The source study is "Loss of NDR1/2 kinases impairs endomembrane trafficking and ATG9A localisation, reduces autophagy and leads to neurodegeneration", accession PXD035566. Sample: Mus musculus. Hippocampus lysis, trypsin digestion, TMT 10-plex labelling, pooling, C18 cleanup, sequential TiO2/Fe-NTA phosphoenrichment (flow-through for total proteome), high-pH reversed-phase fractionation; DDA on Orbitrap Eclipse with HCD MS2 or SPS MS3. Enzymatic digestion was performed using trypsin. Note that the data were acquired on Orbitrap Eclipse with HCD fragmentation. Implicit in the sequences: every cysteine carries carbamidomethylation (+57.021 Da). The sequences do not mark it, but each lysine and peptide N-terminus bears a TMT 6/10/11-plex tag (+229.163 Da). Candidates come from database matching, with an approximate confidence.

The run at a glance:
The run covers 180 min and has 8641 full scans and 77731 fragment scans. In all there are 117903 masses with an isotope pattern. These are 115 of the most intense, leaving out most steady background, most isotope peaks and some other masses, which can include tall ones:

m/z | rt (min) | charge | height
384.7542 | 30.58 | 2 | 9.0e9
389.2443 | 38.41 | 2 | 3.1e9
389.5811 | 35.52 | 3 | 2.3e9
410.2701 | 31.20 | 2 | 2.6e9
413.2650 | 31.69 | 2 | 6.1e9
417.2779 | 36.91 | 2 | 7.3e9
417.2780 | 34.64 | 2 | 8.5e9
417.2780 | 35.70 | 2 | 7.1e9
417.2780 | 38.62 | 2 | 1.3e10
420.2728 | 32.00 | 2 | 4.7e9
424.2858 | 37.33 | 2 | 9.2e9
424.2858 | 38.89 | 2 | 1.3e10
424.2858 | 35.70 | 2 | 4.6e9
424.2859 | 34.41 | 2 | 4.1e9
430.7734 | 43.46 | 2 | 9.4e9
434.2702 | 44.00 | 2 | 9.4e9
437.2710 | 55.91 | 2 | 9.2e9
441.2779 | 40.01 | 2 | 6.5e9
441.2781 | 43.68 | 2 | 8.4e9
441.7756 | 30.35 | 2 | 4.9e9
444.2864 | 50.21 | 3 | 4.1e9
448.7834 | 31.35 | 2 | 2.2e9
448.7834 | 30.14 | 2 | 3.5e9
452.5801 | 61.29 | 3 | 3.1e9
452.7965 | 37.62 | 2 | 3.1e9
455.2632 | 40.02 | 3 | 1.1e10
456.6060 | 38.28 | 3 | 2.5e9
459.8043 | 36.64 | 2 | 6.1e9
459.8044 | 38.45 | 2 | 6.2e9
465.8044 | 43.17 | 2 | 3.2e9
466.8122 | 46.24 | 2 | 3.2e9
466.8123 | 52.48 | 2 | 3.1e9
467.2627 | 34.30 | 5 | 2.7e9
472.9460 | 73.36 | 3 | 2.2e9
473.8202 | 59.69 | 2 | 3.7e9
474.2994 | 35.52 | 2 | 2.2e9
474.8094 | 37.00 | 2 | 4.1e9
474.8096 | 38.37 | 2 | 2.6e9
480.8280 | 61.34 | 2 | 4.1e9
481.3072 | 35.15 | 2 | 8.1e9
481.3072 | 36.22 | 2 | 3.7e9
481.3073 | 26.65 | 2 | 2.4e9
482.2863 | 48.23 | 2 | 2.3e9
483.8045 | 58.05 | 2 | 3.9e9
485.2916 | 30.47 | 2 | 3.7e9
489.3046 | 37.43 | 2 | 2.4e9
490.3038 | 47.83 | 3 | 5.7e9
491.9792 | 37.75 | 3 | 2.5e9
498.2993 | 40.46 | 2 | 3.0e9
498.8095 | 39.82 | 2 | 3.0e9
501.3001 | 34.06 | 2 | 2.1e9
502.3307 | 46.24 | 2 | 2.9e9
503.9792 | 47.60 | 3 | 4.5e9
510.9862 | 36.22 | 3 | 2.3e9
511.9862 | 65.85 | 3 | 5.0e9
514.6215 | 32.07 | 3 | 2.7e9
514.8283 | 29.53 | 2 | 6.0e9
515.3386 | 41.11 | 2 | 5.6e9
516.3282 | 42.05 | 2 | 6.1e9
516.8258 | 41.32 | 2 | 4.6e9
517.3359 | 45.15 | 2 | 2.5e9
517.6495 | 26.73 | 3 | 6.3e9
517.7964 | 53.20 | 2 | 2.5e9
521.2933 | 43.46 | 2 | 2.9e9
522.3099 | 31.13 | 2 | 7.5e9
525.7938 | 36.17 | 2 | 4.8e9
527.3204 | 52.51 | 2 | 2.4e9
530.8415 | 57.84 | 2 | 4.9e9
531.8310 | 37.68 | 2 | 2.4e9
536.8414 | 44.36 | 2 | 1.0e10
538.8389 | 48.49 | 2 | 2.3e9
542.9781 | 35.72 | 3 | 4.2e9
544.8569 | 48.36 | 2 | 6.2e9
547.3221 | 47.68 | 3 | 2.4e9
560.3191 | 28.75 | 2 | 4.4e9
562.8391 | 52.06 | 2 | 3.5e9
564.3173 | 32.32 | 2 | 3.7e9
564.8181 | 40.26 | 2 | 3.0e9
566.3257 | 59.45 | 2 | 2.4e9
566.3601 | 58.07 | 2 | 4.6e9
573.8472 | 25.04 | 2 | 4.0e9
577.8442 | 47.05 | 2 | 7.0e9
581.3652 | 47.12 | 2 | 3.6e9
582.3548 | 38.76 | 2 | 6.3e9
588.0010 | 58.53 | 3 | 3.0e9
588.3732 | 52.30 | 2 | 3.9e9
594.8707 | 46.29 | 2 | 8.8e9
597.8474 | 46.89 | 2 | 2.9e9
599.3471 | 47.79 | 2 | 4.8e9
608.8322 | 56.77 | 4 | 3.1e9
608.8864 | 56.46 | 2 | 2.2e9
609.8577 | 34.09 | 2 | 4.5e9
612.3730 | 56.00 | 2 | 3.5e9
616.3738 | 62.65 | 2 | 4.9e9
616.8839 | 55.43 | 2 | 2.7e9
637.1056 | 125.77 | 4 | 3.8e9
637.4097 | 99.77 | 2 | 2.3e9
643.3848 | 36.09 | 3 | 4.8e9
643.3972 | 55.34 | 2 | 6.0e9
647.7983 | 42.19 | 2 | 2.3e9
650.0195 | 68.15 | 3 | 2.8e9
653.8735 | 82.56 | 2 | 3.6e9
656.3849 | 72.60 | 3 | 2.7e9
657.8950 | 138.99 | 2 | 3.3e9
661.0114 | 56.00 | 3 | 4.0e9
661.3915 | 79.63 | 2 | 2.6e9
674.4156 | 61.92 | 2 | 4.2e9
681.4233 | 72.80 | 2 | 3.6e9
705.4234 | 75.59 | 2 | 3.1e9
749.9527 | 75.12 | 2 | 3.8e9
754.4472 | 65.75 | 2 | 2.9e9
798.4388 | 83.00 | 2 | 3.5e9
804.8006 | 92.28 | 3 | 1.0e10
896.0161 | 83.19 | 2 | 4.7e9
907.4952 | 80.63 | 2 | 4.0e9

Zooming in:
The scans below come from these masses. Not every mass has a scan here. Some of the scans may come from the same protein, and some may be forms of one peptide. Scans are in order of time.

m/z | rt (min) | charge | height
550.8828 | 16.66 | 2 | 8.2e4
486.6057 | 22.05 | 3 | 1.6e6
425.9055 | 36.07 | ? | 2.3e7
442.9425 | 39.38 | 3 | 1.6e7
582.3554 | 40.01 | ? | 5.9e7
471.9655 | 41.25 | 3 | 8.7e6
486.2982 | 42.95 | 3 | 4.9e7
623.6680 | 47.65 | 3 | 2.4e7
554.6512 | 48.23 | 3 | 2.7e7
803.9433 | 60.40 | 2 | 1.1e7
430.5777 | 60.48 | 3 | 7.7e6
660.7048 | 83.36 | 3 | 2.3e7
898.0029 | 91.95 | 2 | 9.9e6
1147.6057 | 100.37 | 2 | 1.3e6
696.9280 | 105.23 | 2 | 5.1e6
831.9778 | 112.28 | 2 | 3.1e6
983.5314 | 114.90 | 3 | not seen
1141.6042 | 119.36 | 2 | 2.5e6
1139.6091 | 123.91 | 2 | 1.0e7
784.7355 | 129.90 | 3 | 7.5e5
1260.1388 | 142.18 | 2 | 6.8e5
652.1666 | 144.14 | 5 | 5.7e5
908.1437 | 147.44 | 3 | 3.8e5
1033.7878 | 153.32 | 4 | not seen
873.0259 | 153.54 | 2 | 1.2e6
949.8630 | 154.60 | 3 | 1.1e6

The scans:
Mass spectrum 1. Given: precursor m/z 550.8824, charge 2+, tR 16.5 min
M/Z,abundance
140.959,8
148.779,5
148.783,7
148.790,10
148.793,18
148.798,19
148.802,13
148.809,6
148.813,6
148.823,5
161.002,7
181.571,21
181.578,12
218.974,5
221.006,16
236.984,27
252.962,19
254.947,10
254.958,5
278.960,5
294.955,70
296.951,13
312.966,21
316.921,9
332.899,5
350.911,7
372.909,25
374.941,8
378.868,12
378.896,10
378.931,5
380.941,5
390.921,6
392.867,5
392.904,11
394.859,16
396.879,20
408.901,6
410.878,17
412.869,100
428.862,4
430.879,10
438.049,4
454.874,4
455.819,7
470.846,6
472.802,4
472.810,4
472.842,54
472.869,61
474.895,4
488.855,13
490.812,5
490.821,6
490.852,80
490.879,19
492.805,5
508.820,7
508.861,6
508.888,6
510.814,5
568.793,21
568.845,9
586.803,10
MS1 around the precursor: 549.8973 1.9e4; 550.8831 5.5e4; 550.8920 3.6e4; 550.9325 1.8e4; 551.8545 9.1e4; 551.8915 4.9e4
Labelled peaks: -
Likeliest peptide: no peptide assigned

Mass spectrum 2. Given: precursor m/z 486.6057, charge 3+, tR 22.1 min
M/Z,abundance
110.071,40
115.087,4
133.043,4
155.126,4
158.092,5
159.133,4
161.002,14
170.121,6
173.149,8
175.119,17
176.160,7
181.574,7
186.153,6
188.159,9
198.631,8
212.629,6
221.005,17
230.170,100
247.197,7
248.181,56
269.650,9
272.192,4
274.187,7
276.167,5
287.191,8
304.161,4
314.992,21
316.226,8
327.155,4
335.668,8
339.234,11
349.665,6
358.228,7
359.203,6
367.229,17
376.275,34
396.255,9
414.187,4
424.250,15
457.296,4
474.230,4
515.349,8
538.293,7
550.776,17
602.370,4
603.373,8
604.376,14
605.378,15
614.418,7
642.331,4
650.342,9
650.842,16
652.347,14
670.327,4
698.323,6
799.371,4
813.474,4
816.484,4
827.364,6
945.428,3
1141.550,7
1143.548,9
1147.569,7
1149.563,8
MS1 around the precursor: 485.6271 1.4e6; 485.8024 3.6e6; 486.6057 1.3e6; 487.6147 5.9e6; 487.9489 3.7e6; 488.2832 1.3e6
Labelled peaks: y1 +K at 376.275; y3^2+ +VR at 316.226; b1 +G at 287.191; b2 +H at 424.250; b2^2+ at 212.629; b3 +N at 538.293; b3^2+ at 269.650; b4 +C at 698.323; b4^2+ at 349.665; b5 +E at 827.364; b5^2+ at 414.187; y2-NH3 at 515.349; y3-NH3 at 614.418; a2 at 396.255; a4 at 670.327; a5 at 799.371; Imm-H at 110.071; Imm-C(cam) at 133.043; whole tag at 230.170
Likeliest peptide: GHNCEVRK, 98%
From: Heterogeneous nuclear ribonucleoprotein A1 (Hnrnpa1, P49312)

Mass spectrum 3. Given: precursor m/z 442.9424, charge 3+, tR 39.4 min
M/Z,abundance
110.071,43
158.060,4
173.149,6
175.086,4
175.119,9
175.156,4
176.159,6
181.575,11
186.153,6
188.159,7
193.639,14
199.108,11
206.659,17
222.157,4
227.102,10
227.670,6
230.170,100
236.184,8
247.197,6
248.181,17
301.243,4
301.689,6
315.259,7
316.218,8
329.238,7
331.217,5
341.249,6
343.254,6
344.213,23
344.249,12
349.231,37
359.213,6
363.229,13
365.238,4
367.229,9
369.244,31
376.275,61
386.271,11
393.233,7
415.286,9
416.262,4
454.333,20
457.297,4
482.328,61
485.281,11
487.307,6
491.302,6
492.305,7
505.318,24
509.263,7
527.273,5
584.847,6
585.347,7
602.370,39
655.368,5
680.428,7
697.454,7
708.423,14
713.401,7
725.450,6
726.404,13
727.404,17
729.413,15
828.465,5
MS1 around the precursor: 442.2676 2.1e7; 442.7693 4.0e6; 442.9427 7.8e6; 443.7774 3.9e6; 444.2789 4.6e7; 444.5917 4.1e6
Labelled peaks: y1 +K at 376.275; y2 +E at 505.318; y3 +P at 602.370; y3^2+ at 301.689; y5 +PE at 828.465; b1 +R at 386.271; b1^2+ at 193.639; b4 +IPE at 725.450; b4^2+ at 363.229; y2-H2O at 487.307; y3-NH3 at 585.347; y4-H2O at 713.401; b2-NH3 at 482.328; b4-NH3 at 708.423; a4 at 697.454; whole tag at 230.170
Likeliest peptide: RIPEPEK, 99%
From: Formin-like protein 1 (Fmnl1, Q9JL26)

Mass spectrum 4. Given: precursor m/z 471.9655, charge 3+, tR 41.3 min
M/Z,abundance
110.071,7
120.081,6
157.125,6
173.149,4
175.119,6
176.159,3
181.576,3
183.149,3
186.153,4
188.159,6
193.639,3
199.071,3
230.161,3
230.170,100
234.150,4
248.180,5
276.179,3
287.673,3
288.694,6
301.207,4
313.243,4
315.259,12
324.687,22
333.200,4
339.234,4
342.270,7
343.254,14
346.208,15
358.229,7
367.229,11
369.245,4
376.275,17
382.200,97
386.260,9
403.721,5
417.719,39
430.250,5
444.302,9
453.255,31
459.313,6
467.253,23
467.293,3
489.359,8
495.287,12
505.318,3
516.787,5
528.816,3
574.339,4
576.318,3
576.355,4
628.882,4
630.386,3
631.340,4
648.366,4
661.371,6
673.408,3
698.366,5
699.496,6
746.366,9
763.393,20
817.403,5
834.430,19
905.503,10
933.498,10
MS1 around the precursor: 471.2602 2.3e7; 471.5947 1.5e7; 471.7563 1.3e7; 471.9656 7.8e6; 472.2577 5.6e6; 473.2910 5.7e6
Labelled peaks: y1 +K at 376.275; y2 +L at 489.359; y4 +PI at 699.496; b1 +A at 301.207; b2 +E at 430.250; b4-NH3 at 698.366; whole tag at 230.170
Likeliest peptide: AEERPILK, 80%; alternatively anything else, 20%
From: Protocadherin-19 (Pcdh19, Q80TF3), if the peptide is right

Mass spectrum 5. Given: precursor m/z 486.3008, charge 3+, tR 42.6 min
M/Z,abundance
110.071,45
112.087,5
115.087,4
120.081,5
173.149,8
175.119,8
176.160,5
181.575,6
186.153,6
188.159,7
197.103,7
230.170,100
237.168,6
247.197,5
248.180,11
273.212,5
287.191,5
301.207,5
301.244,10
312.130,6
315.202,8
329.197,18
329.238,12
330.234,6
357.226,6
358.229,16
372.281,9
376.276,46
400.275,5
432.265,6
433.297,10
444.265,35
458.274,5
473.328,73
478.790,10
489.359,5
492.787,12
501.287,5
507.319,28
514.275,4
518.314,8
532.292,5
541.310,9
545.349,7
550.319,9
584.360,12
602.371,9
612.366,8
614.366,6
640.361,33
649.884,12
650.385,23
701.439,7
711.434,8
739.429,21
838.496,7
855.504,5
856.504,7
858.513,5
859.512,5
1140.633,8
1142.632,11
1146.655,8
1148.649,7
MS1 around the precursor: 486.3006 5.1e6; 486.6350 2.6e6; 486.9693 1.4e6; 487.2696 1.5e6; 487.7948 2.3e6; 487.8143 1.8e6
Labelled peaks: y1 +K at 376.276; y2 +P at 473.328; y2^2+ at 237.168; y3 +E at 602.371; y4 +V at 701.439; y7^2+ +GRV at 507.319; b1 +V at 329.238; b2 +D at 444.265; b3 +G at 501.287; b4^2+ +R at 329.197; b7^2+ +VVE at 492.787; b8^2+ +P at 541.310; y3-H2O at 584.360; b4-NH3 at 640.361; b5-NH3 at 739.429; b6-NH3 at 838.496; a1 at 301.244; Imm-R-NH3 at 112.087; whole tag at 230.170
Likeliest peptide: VDGRVVEPK, 99%
From: Heterogeneous nuclear ribonucleoprotein A1 (Hnrnpa1, P49312) (or a close relative)

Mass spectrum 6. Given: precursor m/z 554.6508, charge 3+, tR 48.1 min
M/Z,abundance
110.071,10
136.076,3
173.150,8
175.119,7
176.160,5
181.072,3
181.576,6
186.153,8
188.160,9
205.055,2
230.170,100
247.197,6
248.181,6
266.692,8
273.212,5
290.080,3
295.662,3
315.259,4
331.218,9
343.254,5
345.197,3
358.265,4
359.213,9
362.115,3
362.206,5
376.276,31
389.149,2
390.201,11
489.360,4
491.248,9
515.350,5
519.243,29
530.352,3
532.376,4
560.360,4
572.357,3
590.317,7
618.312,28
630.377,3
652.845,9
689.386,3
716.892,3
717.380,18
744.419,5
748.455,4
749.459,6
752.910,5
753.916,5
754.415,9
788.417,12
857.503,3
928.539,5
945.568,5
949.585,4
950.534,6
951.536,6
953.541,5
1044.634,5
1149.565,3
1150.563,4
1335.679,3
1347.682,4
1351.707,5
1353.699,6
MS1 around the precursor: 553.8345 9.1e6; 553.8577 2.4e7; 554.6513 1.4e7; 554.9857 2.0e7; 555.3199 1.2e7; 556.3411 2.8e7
Labelled peaks: y1 +K at 376.276; y2 +R at 532.376; y2^2+ at 266.692; y6 at 945.568; y7 +V at 1044.634; y8^2+ +V at 572.357; b1 +C at 390.201; b2 +E at 519.243; b3 +V at 618.312; b4 +V at 717.380; b5 +A at 788.417; y1-H2O at 358.265; y2-NH3 at 515.350; y3-NH3 at 630.377; y4-NH3 at 744.419; y5-NH3 at 857.503; y6-NH3 at 928.539; a1 at 362.206; a2 at 491.248; a3 at 590.317; a4 at 689.386; whole tag at 230.170
Likeliest peptide: CEVVALNDRK, 99%
From: Junctional adhesion molecule C (Jam3, Q9D8B7)

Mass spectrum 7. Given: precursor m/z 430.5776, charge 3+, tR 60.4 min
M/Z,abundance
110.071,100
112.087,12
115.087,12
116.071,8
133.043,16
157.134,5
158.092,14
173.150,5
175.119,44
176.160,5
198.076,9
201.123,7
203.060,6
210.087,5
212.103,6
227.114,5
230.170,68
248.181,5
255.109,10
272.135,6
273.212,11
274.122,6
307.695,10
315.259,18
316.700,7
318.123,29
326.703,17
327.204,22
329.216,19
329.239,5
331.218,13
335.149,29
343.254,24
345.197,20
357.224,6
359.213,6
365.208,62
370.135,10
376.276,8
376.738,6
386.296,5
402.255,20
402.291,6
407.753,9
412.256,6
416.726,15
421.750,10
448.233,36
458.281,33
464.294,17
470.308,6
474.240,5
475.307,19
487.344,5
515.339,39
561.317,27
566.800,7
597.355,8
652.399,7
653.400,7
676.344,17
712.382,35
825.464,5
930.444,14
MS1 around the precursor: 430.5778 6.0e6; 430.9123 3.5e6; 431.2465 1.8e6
Labelled peaks: y1 +R at 175.119; y2 +C at 335.149; y3 +L at 448.233; y4 +L at 561.317; y5 +D at 676.344; y6^2+ +R at 416.726; y7^2+ +D at 474.240; b1 +I at 343.254; b2 +D at 458.281; b3^2+ +R at 307.695; b4^2+ +D at 365.208; b5^2+ +L at 421.750; y1-NH3 at 158.092; y2-NH3 at 318.123; y7-NH3 at 930.444; b3-NH3 at 597.355; b4-NH3 at 712.382; b5-NH3 at 825.464; a1 at 315.259; int. DR at 272.135; int. LC at 274.122; Imm-R-NH3 at 112.087; Imm-C(cam) at 133.043; whole tag at 230.170
Likeliest peptide: IDRDLLCR, 99%
From: Protocadherin-19 (Pcdh19, Q80TF3)

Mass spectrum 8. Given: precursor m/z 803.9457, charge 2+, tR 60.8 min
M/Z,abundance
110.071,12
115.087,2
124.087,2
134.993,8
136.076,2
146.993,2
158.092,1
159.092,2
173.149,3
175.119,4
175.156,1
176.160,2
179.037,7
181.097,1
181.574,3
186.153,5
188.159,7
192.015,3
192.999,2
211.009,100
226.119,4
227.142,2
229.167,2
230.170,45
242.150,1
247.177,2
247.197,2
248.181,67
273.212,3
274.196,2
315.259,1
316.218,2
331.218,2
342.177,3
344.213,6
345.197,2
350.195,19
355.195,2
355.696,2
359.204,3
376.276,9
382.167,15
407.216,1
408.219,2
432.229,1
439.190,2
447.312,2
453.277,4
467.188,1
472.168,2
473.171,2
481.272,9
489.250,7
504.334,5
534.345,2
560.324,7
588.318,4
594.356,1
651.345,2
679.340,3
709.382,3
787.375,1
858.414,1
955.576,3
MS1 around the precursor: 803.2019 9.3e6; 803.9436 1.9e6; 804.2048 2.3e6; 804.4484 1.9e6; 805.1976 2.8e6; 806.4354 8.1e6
Labelled peaks: y1 +K at 376.276; y2 +A at 447.312; y3 +S at 534.345; b1 +D at 345.197; b2 +S at 432.229; b3 +G at 489.250; b4 +V at 588.318; y7-CH4SO at 955.576; a4 at 560.324; whole tag at 230.170
Likeliest peptide: DSGVPM[Oxidation]LQSAK, 90%
From: Protocadherin-19 (Pcdh19, Q80TF3)

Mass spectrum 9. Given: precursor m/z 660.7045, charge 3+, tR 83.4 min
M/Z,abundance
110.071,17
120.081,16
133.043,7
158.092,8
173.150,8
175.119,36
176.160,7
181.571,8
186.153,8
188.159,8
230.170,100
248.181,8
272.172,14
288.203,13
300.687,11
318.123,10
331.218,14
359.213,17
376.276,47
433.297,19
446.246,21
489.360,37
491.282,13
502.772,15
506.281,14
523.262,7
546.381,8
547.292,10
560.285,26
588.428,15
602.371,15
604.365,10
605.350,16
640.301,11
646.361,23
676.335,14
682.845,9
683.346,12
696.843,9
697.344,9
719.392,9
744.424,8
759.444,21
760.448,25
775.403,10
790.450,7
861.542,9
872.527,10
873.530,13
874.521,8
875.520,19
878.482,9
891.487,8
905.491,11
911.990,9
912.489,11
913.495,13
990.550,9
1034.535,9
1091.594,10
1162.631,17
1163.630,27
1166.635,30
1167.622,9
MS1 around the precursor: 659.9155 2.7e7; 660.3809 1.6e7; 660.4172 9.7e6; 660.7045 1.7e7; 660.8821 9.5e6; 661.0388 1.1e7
Labelled peaks: y1 +K at 376.276; y2 +L at 489.360; y3 +V at 588.428; y5 +CL at 861.542; y7 +DD at 1091.594; b1 +E at 359.213; b2 +F at 506.281; b3 +V at 605.350; b6^2+ +RQD at 502.772; b7^2+ +D at 560.285; b8^2+ +C at 640.301; b9^2+ +L at 696.843; b4-NH3 at 744.424; a1 at 331.218; p^2+ at 990.550; Imm-F at 120.081; Imm-C(cam) at 133.043; whole tag at 230.170; b9^2+ isotope at 697.344
Likeliest peptide: EFVRQDDCLVLK, 99%
From: Formin-like protein 1 (Fmnl1, Q9JL26)
Looks chimeric with: TDTVIILCR [z=2] - y1 at 175.119; b2 at 446.246; b3 at 547.292; b4 at 646.361; b5 at 759.444; b6 at 872.527; y7 at 874.521

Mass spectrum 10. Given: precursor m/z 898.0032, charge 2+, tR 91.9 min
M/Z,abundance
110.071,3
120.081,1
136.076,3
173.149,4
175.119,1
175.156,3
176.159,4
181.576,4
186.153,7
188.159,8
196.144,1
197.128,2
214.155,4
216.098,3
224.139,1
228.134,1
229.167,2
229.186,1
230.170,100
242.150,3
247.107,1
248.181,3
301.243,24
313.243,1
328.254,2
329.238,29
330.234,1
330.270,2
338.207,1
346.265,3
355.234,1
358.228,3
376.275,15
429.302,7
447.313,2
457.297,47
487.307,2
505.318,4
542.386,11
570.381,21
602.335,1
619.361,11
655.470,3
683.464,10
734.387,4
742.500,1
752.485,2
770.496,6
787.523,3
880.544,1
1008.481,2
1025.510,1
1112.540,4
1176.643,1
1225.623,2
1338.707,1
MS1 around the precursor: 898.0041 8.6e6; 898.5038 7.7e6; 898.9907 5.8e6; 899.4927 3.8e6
Labelled peaks: y1 +K at 376.275; y2 +E at 505.318; y3 +N at 619.361; y4 +D at 734.387; y6 +QY at 1025.510; y7 +S at 1112.540; y8 +L at 1225.623; y9 +L at 1338.707; b1 +V at 329.238; b2 +Q at 457.297; b3 +L at 570.381; b4 +L at 683.464; b5 +S at 770.496; b8 +QYD at 1176.643; y2-H2O at 487.307; y3-NH3 at 602.335; y6-NH3 at 1008.481; b5-H2O at 752.485; b6-H2O at 880.544; a1 at 301.243; a2 at 429.302; a3 at 542.386; a4 at 655.470; a5 at 742.500; int. QL-CO at 214.155; int. SQ at 216.098; int. QL at 242.150; int. QLL at 355.234; Imm-Y at 136.076; whole tag at 230.170
Likeliest peptide: VQLLSQYDNEK, 99%
From: Formin-like protein 1 (Fmnl1, Q9JL26)

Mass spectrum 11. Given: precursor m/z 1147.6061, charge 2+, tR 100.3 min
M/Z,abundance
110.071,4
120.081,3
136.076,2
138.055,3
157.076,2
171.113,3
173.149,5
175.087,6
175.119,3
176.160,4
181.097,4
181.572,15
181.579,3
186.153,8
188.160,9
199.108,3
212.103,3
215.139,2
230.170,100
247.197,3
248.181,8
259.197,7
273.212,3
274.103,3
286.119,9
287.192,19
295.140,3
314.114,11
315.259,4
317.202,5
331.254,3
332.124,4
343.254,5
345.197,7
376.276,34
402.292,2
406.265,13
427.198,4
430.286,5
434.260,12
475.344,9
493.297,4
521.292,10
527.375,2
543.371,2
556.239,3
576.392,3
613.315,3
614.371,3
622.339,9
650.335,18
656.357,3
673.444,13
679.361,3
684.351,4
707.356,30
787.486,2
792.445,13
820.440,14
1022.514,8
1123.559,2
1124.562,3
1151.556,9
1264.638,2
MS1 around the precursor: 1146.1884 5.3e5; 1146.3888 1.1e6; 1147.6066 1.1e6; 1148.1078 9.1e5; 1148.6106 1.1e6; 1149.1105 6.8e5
Labelled peaks: y1 +K at 376.276; y2 +V at 475.344; y3 +T at 576.392; y4 +P at 673.444; y5 +N at 787.486; b1 +G at 287.192; b2 +F at 434.260; b3 +S at 521.292; b4 +E at 650.335; b5 +G at 707.356; b6 +L at 820.440; b7 +W[Oxidation] at 1022.514; b8 +E at 1151.556; b9 +I at 1264.638; a1 at 259.197; a2 at 406.265; a3 at 493.297; a4 at 622.339; a5 at 679.361; a6 at 792.445; a8 at 1123.559; int. GL at 171.113; int. PT-H2O at 181.097; int. PT at 199.108; int. NP at 212.103; int. SEG at 274.103; int. W[Oxidation]E-H2O at 314.114; int. W[Oxidation]E at 332.124; Imm-F at 120.081; whole tag at 230.170; a8 isotope at 1124.562
Likeliest peptide: GFSEGLW[Oxidation]EIENNPTVK, 90%
From: Hepatoma-derived growth factor (Hdgf, P51859)

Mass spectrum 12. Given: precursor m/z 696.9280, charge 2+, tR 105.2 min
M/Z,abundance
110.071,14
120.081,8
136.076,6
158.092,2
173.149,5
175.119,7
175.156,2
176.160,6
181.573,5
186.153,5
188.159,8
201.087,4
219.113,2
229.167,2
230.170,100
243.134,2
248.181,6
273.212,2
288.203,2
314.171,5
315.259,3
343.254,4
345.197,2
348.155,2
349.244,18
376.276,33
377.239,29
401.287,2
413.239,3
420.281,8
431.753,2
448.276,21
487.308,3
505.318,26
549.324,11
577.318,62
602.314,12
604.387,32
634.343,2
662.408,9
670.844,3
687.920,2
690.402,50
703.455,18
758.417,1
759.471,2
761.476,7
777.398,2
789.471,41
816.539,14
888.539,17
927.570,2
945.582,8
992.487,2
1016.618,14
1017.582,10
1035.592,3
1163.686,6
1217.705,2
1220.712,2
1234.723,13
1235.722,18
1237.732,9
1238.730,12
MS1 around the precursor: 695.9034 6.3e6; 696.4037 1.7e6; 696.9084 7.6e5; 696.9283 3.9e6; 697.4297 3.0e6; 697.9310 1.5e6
Labelled peaks: y1 +K at 376.276; y2 +E at 505.318; y3 +V at 604.387; y4 +V at 703.455; y5 +L at 816.539; y6 +E at 945.582; y7 +A at 1016.618; b1 +F at 377.239; b2 +A at 448.276; b3 +E at 577.318; b4 +L at 690.402; b5 +V at 789.471; b6 +V at 888.539; b7 +E at 1017.582; y2-H2O at 487.308; y6-H2O at 927.570; a1 at 349.244; a2 at 420.281; a3 at 549.324; a4 at 662.408; a5 at 761.476; p-H2O^2+ at 687.920; int. AE at 201.087; int. EL at 243.134; int. AEL at 314.171; int. AELV at 413.239; Imm-F at 120.081; whole tag at 230.170
Likeliest peptide: FAELVVEK, 99%
From: Protocadherin-19 (Pcdh19, Q80TF3)

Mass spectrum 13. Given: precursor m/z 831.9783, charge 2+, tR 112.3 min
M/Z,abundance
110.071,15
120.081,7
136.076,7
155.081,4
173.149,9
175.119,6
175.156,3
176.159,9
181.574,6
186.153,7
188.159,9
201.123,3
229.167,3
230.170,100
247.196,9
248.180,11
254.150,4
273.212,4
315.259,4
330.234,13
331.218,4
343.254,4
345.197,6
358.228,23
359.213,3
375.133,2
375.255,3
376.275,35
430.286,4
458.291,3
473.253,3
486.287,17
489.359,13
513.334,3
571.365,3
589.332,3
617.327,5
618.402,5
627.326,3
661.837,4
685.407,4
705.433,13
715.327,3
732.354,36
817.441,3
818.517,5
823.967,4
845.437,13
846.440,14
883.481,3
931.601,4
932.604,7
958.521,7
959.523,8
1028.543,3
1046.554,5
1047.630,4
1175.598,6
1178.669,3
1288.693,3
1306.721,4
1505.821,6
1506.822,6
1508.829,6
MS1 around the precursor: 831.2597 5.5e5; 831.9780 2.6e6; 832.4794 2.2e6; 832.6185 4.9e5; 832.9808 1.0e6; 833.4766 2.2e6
Labelled peaks: y1 +K at 376.275; y2 +L at 489.359; y3 +E at 618.402; y4 +S at 705.433; y5 +I at 818.517; y6 +L at 931.601; y8^2+ +MD at 589.332; b1 +Q at 358.228; b2 +Q at 486.287; b3 +M at 617.327; b4 +D at 732.354; b5 +L at 845.437; b6 +I at 958.521; y9-NH3 at 1288.693; b4-NH3 at 715.327; a1 at 330.234; a2 at 458.291; a5 at 817.441; int. QMD at 375.133; whole tag at 230.170; b5 isotope at 846.440
Likeliest peptide: QQMDLISELK, 99%
From: Formin-like protein 1 (Fmnl1, Q9JL26)

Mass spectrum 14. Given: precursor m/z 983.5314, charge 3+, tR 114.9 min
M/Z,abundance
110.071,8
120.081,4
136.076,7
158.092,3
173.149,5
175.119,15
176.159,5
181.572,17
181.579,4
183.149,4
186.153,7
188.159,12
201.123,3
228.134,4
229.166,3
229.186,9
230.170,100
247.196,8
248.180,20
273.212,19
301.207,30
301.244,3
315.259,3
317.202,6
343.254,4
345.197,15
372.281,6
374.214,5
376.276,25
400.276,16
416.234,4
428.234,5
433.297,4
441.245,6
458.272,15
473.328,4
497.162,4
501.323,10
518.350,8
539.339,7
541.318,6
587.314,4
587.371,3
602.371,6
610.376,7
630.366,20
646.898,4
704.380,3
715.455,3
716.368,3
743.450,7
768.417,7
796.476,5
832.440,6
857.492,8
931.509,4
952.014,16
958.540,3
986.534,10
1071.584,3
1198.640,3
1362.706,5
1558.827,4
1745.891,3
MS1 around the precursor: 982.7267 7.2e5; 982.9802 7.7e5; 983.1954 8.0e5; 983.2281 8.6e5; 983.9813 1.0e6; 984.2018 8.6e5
Labelled peaks: -
Likeliest peptide: none found

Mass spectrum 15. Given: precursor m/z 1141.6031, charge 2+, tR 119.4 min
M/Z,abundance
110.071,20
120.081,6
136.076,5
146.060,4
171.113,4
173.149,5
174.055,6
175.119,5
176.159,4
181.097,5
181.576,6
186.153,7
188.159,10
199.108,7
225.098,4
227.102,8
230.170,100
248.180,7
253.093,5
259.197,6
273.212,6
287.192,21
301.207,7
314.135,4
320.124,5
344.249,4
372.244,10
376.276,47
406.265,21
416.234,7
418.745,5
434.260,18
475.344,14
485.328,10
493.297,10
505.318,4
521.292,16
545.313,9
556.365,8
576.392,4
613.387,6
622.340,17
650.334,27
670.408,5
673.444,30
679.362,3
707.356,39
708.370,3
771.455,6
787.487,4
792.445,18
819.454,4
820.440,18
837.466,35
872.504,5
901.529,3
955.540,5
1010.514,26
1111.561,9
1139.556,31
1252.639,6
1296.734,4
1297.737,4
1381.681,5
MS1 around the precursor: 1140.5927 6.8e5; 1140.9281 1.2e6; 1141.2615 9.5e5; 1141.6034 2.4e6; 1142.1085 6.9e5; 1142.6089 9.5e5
Compared with scan 11, the neutral mass is about 12.01 Da lighter. Shared peaks include that scan's b4, b5, b6, y1, y2, y3, y4 and y5. Moved by the same mass: that scan's b7 to 1010.514, b8 to 1139.556, b9 to 1252.639.
Labelled peaks: y1 +K at 376.276; y2 +V at 475.344; y3 +T at 576.392; y4 +P at 673.444; y5 +N at 787.487; y6 +N at 901.529; b1 +G at 287.192; b2 +F at 434.260; b3 +S at 521.292; b4 +E at 650.334; b5 +G at 707.356; b6 +L at 820.440; b7 +W[Trp->Kynurenin] at 1010.514; b8 +E at 1139.556; b9 +I at 1252.639; b10 +E at 1381.681; a1 at 259.197; a2 at 406.265; a3 at 493.297; a4 at 622.340; a5 at 679.362; a6 at 792.445; a8 at 1111.561; int. GL at 171.113; int. PT-H2O at 181.097; int. PT at 199.108; int. W[Trp->Kynurenin]E at 320.124; Imm-F at 120.081; whole tag at 230.170
Likeliest peptide: GFSEGLW[Trp->Kynurenin]EIENNPTVK, 90%
From: Hepatoma-derived growth factor (Hdgf, P51859)

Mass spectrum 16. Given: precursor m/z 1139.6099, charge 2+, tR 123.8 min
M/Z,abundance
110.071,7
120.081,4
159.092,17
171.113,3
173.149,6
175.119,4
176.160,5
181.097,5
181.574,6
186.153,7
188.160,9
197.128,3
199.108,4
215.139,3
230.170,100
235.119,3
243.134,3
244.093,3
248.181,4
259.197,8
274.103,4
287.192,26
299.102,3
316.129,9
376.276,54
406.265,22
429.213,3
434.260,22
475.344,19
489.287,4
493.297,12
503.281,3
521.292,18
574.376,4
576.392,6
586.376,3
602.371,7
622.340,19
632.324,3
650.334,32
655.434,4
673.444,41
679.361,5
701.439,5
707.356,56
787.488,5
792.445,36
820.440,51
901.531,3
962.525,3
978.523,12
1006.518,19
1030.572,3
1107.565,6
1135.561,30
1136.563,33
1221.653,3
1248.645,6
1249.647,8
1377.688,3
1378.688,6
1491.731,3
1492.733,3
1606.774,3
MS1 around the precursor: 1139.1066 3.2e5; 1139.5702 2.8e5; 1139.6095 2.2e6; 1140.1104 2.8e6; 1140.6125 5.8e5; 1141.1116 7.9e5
Compared with scan 15, this peptide measures about 3.99 Da lighter. The peaks in common include scan 15's b5, b6, y1, y2, y3, y4, y5 and y6. Moved by the same mass: scan 15's b7 to 1006.518, b8 to 1135.561, b9 to 1248.645, b10 to 1377.688.
Labelled peaks: y1 +K at 376.276; y2 +V at 475.344; y3 +T at 576.392; y4 +P at 673.444; y5 +N at 787.488; y6 +N at 901.531; y7 +E at 1030.572; b1 +G at 287.192; b2 +F at 434.260; b3 +S at 521.292; b4 +E at 650.334; b5 +G at 707.356; b6 +L at 820.440; b7 +W at 1006.518; b8 +E at 1135.561; b9 +I at 1248.645; b10 +E at 1377.688; b11 +N at 1491.731; y4-H2O at 655.434; b3-H2O at 503.281; b4-H2O at 632.324; a1 at 259.197; a2 at 406.265; a3 at 493.297; a4 at 622.340; a5 at 679.361; a6 at 792.445; a7 at 978.523; a8 at 1107.565; int. GL at 171.113; int. PT-H2O at 181.097; int. PT at 199.108; int. EI-CO at 215.139; int. EI at 243.134; int. EN at 244.093; int. SEG at 274.103; int. WE at 316.129; int. LWE at 429.213; Imm-F at 120.081; Imm-W at 159.092; whole tag at 230.170; b8 isotope at 1136.563; b9 isotope at 1249.647; b11 isotope at 1492.733
Likeliest peptide: GFSEGLWEIENNPTVK, 99%
From: Hepatoma-derived growth factor (Hdgf, P51859)

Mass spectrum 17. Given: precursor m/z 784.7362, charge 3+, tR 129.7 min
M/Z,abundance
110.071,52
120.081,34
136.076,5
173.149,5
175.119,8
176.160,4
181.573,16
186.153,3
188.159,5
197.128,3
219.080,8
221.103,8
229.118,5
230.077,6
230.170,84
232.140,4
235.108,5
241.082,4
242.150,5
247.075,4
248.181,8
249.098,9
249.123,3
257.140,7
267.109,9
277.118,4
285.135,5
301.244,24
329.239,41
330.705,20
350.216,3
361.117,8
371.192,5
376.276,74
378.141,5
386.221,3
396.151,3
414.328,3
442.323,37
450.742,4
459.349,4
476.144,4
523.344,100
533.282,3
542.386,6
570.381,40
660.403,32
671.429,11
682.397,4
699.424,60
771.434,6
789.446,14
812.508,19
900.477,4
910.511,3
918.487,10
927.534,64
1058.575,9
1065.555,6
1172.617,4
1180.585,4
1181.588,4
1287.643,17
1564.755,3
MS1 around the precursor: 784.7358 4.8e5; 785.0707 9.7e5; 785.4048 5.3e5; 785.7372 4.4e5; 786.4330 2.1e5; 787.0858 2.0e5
Labelled peaks: y1 +K at 376.276; y2 +F at 523.344; y3 +H at 660.403; y3^2+ at 330.705; y4 +E at 789.446; y5 +E at 918.487; y6 +F at 1065.555; y6^2+ at 533.282; y7 +D at 1180.585; b1 +V at 329.239; b2 +L at 442.323; b3 +Q at 570.381; b4 +E at 699.424; b5 +L at 812.508; b6 +D at 927.534; b7 +M at 1058.575; b8 +N at 1172.617; b9 +D at 1287.643; y4-H2O at 771.434; y4-H2O^2+ at 386.221; y5-H2O at 900.477; y5-H2O^2+ at 450.742; b4-NH3 at 682.397; b6-NH3 at 910.511; a1 at 301.244; a2 at 414.328; a3 at 542.386; a4 at 671.429; int. DM-CO at 219.080; int. LD at 229.118; int. ND at 230.077; int. LQ at 242.150; int. DM at 247.075; int. EH-H2O at 249.098; int. FE-CO at 249.123; int. HF-CO at 257.140; int. EH at 267.109; int. FE at 277.118; int. HF at 285.135; int. DMN at 361.117; int. LQE at 371.192; int. EEH-H2O at 378.141; int. EEH at 396.151; int. DMND at 476.144; Imm-H at 110.071; Imm-F at 120.081; whole tag at 230.170; y7 isotope at 1181.588
Likeliest peptide: VLQELDMNDFEEHFK, 99%
From: Formin-like protein 1 (Fmnl1, Q9JL26)

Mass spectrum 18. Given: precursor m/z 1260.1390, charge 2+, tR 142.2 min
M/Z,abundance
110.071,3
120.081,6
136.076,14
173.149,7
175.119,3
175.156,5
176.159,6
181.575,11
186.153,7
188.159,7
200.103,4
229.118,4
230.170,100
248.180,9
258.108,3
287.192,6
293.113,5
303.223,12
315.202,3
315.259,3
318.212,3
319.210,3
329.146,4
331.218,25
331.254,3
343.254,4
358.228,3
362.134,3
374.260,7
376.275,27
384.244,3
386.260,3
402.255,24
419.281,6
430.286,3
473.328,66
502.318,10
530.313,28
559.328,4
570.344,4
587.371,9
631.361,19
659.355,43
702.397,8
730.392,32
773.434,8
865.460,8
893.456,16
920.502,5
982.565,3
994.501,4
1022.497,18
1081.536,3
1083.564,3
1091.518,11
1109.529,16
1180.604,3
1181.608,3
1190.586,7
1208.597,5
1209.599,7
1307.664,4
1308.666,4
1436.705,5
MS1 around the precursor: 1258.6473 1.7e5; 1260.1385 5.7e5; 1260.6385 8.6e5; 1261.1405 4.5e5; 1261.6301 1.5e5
Labelled peaks: y1 +K at 376.275; y2 +P at 473.328; y3 +N at 587.371; y5 +GE at 773.434; y6 +F at 920.502; y7 +Y at 1083.564; b1 +T at 331.218; b2 +A at 402.255; b3 +Q at 530.313; b4 +E at 659.355; b5 +A at 730.392; b6 +Y at 893.456; b7 +E at 1022.497; b8 +S at 1109.529; b9 +V at 1208.597; b10 +V at 1307.664; b11 +E at 1436.705; y3-NH3 at 570.344; b2-H2O at 384.244; b8-H2O at 1091.518; b9-H2O at 1190.586; a1 at 303.223; a2 at 374.260; a3 at 502.318; a4 at 631.361; a5 at 702.397; a6 at 865.460; a7 at 994.501; a8 at 1081.536; a9 at 1180.604; int. AQ at 200.103; int. VE at 229.118; int. QE at 258.108; int. YE at 293.113; int. AQE at 329.146; Imm-F at 120.081; Imm-Y at 136.076; whole tag at 230.170; a9 isotope at 1181.608; b9 isotope at 1209.599; b10 isotope at 1308.666
Likeliest peptide: TAQEAYESVVEYFGENPK, 99%
From: Formin-like protein 1 (Fmnl1, Q9JL26)

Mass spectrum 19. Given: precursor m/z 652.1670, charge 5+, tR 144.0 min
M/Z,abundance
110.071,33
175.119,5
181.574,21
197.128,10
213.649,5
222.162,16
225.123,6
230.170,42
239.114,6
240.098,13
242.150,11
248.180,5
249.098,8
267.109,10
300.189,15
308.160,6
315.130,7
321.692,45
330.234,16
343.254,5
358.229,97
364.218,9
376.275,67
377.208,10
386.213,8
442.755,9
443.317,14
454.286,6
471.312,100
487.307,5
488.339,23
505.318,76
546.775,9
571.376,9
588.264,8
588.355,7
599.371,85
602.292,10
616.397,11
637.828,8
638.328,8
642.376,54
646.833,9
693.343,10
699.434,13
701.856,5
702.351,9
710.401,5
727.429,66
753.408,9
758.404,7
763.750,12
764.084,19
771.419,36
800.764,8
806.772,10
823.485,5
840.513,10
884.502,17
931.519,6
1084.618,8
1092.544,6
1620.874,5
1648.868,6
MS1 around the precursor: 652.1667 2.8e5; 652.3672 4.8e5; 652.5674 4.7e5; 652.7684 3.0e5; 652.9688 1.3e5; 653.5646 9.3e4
Labelled peaks: y1 +K at 376.275; y2 +E at 505.318; y3 +H at 642.376; y3^2+ at 321.692; y4 +E at 771.419; y4^2+ at 386.213; y5 +L at 884.502; y5^2+ at 442.755; y7 +SL at 1084.618; y13^2+ at 931.519; y17^3+ at 763.750; b1 +Q at 358.229; b2 +I at 471.312; b3 +Q at 599.371; b4 +Q at 727.429; b5 +L at 840.513; y2-H2O at 487.307; y4-H2O at 753.408; y4-H2O^2+ at 377.208; b2-NH3 at 454.286; b4-NH3 at 710.401; b5-NH3 at 823.485; b11-NH3^2+ at 758.404; a1 at 330.234; a2 at 443.317; a3 at 571.376; a4 at 699.434; int. EH-CO at 239.114; int. IQ at 242.150; int. EH-H2O at 249.098; int. EH at 267.109; int. QGE at 315.130; Imm-H at 110.071; whole tag at 230.170; y17^3+ isotope at 764.084
Likeliest peptide: QIQQLQGELQHLREEISLLEHEK, 99%
From: Coiled-coil domain-containing protein 136 (Ccdc136, Q3TVA9)

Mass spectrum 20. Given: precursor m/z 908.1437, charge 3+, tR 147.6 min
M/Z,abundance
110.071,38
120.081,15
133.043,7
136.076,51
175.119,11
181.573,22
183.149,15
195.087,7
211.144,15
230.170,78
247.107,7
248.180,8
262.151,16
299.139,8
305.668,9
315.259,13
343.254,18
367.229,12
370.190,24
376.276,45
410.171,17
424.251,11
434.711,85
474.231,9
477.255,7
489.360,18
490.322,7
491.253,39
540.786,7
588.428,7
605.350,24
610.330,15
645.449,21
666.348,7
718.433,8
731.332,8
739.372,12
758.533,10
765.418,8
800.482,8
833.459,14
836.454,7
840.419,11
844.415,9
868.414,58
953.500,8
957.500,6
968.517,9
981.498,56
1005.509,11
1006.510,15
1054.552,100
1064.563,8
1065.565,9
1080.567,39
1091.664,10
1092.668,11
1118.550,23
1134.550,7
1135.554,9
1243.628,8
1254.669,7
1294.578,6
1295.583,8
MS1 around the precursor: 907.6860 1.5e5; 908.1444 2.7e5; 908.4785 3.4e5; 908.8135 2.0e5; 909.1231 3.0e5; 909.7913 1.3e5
Labelled peaks: y1 +K at 376.276; y2 +L at 489.360; y3 +V at 588.428; y4 +G at 645.449; y5 +L at 758.533; y8 +GEF at 1091.664; b1 +I at 343.254; b2 +F at 490.322; b3 +D at 605.350; b4 +L at 718.433; b5 +D at 833.459; b7 +GD at 1005.509; b8 +E at 1134.550; b9 +C at 1294.578; a1 at 315.259; Imm-H at 110.071; Imm-F at 120.081; Imm-C(cam) at 133.043; whole tag at 230.170; y8 isotope at 1092.668; b8 isotope at 1135.554; b9 isotope at 1295.583
Likeliest peptide: IFDLDGDECLSHGEFLGVLK, 99%
From: Calcium uptake protein 2, mitochondrial (Micu2, Q8CD10)
Looks chimeric with: HGWEELVYYTVPLIQEM[Oxidation]ESR [z=3] - y1 at 175.119; y2 at 262.151; b2 at 424.251; b3 at 610.330; b4 at 739.372; b5 at 868.414; b6 at 981.498; b7 at 1080.567; y9 at 1118.550; b8 at 1243.628

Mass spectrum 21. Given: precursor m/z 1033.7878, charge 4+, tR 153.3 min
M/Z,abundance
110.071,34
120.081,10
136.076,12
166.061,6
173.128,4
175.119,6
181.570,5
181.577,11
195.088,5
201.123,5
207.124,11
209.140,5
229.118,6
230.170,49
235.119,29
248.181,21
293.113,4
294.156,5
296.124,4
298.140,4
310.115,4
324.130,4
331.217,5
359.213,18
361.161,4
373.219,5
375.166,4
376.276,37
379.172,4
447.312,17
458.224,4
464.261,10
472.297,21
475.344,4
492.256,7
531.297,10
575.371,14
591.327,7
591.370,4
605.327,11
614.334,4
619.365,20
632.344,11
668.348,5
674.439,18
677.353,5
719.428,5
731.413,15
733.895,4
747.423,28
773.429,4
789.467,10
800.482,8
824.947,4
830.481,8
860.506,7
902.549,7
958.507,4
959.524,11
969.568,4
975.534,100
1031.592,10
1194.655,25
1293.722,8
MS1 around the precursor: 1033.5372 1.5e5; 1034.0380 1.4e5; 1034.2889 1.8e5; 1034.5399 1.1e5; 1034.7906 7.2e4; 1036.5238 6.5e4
Labelled peaks: y1 +K at 376.276; y2 +A at 447.312; y3 +Q at 575.371; y4 +V at 674.439; y5 +D at 789.467; y6 +L at 902.549; y7 +E at 1031.592; y8 +Y at 1194.655; y9 +V at 1293.722; b1 +E at 359.213; b2 +L at 472.297; b3 +F at 619.365; b4 +Q at 747.423; b5 +I at 860.506; b6 +D at 975.534; b8^2+ +PH at 605.327; b10^2+ +SG at 677.353; b11^2+ +L at 733.895; b6-NH3 at 958.507; b10-H2O^2+ at 668.348; b13-H2O^2+ at 824.947; a1 at 331.217; a3 at 591.370; a4 at 719.428; int. VT-CO at 173.128; int. GH at 195.088; int. VT at 201.123; int. PH-CO at 207.124; int. ID at 229.118; int. PH at 235.119; int. YE at 293.113; int. GHV at 294.156; int. EGH at 324.130; int. PHSG at 379.172; int. PHSGL at 492.256; int. PHSGLV at 591.327; Imm-H at 110.071; Imm-F at 120.081; Imm-Y at 136.076; whole tag at 230.170
Likeliest peptide: ELFQIDPHSGLVTVTGALDYEEGHVYELDVQAK picked at isotope +1, 99%
From: Protocadherin-19 (Pcdh19, Q80TF3)

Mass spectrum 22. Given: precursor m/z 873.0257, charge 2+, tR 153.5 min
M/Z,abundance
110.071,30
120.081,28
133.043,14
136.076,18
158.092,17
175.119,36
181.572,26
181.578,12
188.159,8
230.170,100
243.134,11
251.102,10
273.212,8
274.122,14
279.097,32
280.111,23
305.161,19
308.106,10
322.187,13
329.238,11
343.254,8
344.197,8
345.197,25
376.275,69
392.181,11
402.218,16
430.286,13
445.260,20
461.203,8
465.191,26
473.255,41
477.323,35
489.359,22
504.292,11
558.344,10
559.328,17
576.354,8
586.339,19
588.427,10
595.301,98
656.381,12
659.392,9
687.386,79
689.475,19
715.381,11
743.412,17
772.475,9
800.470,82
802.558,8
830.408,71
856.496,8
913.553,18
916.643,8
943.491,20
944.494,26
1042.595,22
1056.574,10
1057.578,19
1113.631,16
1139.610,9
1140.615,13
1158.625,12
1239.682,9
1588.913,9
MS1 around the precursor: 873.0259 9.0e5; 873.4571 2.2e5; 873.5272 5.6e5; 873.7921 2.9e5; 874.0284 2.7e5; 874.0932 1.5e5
Labelled peaks: y1 +K at 376.275; y2 +L at 489.359; y3 +V at 588.427; y4 +T at 689.475; y5 +I at 802.558; b1 +D at 345.197; b2 +G at 402.218; b3 +A at 473.255; b4 +I at 586.339; b5 +E at 715.381; b6 +D at 830.408; b7 +I at 943.491; b8 +I at 1056.574; b9-H2O at 1139.610; a3 at 445.260; a4 at 558.344; a5 at 687.386; whole tag at 230.170
Likeliest peptide: DGAIEDIITVLK, 99%
From: a variant or close relative of Formin-like protein 1 (Fmnl1, Q9JL26)

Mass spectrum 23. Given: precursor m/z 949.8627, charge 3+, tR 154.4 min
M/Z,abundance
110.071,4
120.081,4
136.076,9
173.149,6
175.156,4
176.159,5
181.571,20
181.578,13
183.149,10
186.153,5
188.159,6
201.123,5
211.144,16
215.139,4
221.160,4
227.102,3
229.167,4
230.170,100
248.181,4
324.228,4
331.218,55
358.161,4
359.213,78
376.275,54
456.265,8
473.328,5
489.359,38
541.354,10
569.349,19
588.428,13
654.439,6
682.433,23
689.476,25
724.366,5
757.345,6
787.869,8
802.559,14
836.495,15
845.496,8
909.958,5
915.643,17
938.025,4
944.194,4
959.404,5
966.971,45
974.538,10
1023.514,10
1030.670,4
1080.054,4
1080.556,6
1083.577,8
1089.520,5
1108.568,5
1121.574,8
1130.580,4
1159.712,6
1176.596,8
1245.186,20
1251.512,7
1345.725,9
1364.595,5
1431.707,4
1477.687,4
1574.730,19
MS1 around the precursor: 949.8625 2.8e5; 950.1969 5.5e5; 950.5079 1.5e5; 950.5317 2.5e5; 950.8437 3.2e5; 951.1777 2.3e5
Relative to scan 22, the neutral mass is about 1102.53 Da heavier. Shared peaks include scan 22's y1, y2, y3, y4 and y5.
Labelled peaks: y1 +K at 376.275; y2 +L at 489.359; y3 +V at 588.428; y4 +T at 689.476; y5 +I at 802.559; y6 +I at 915.643; y7 +D at 1030.670; y8 +E at 1159.712; y13^2+ at 836.495; y17^2+ at 1083.577; y20^2+ +PLI at 1245.186; b1 +E at 359.213; b2 +P at 456.265; b3 +L at 569.349; b4 +I at 682.433; b5 +Y at 845.496; b6 +E at 974.538; b8 +SD at 1176.596; b10^2+ +RD at 724.366; b15^2+ at 966.971; b16^2+ +I at 1023.514; b17^2+ +I at 1080.054; b18^2+ +T at 1130.580; b18-H2O^2+ at 1121.574; a1 at 331.218; a3 at 541.354; a4 at 654.439; p-NH3^3+ at 944.194; int. PL-CO at 183.149; int. TV at 201.123; int. PL at 211.144; int. IT at 215.139; int. PLI at 324.228; int. IED at 358.161; Imm-Y at 136.076; whole tag at 230.170; b17^2+ isotope at 1080.556
Likeliest peptide: EPLIYESDRDGAIEDIITVLK, 99%
From: a variant or close relative of Formin-like protein 1 (Fmnl1, Q9JL26)

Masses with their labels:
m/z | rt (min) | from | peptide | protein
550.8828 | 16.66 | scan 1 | unknown | -
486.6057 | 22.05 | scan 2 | GHNCEVRK | Hnrnpa1
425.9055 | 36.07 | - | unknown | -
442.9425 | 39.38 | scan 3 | RIPEPEK | Fmnl1
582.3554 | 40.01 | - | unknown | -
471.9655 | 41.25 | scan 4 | AEERPILK (uncertain) | Pcdh19, if the peptide is right
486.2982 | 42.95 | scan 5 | VDGRVVEPK | Hnrnpa1 (or a close relative)
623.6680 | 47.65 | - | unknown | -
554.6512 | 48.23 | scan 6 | CEVVALNDRK | Jam3
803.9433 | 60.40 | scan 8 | DSGVPM[Oxidation]LQSAK | Pcdh19
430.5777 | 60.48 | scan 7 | IDRDLLCR | Pcdh19
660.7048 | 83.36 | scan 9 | EFVRQDDCLVLK | Fmnl1
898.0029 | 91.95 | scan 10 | VQLLSQYDNEK | Fmnl1
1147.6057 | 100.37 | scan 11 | GFSEGLW[Oxidation]EIENNPTVK | Hdgf
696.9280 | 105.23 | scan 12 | FAELVVEK | Pcdh19
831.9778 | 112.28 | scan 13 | QQMDLISELK | Fmnl1
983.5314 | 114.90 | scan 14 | unknown | -
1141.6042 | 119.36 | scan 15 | GFSEGLW[Trp->Kynurenin]EIENNPTVK | Hdgf
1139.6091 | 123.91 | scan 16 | GFSEGLWEIENNPTVK | Hdgf
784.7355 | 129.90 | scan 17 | VLQELDMNDFEEHFK | Fmnl1
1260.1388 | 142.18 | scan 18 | TAQEAYESVVEYFGENPK | Fmnl1
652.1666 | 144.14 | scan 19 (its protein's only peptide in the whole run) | QIQQLQGELQHLREEISLLEHEK | Ccdc136 (rests on one peptide)
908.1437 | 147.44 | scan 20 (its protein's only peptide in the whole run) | IFDLDGDECLSHGEFLGVLK | Micu2 (rests on one peptide)
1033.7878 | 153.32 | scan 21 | ELFQIDPHSGLVTVTGALDYEEGHVYELDVQAK picked at isotope +1 | Pcdh19
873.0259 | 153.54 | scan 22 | DGAIEDIITVLK | a variant or close relative of Fmnl1
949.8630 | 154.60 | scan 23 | EPLIYESDRDGAIEDIITVLK | a variant or close relative of Fmnl1

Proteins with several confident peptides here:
- Scans 2 and 5: 2 peptides of Heterogeneous nuclear ribonucleoprotein A1 (Hnrnpa1, P49312). These scans cover residues 79-87 and 172-179 of its 320 residues. 1 of the peptides could also come from a close relative.
- Scans 3, 9, 10, 13, 17, 18, 22 and 23: 8 peptides of Formin-like protein 1 (Fmnl1, Q9JL26) or of its close relatives.
- Scans 7, 8, 12 and 21: 4 peptides of Protocadherin-19 (Pcdh19, Q80TF3). These scans cover residues 87-94, 187-194, 287-319 and 427-437 of its 1145 residues. Scan 4 may belong here too.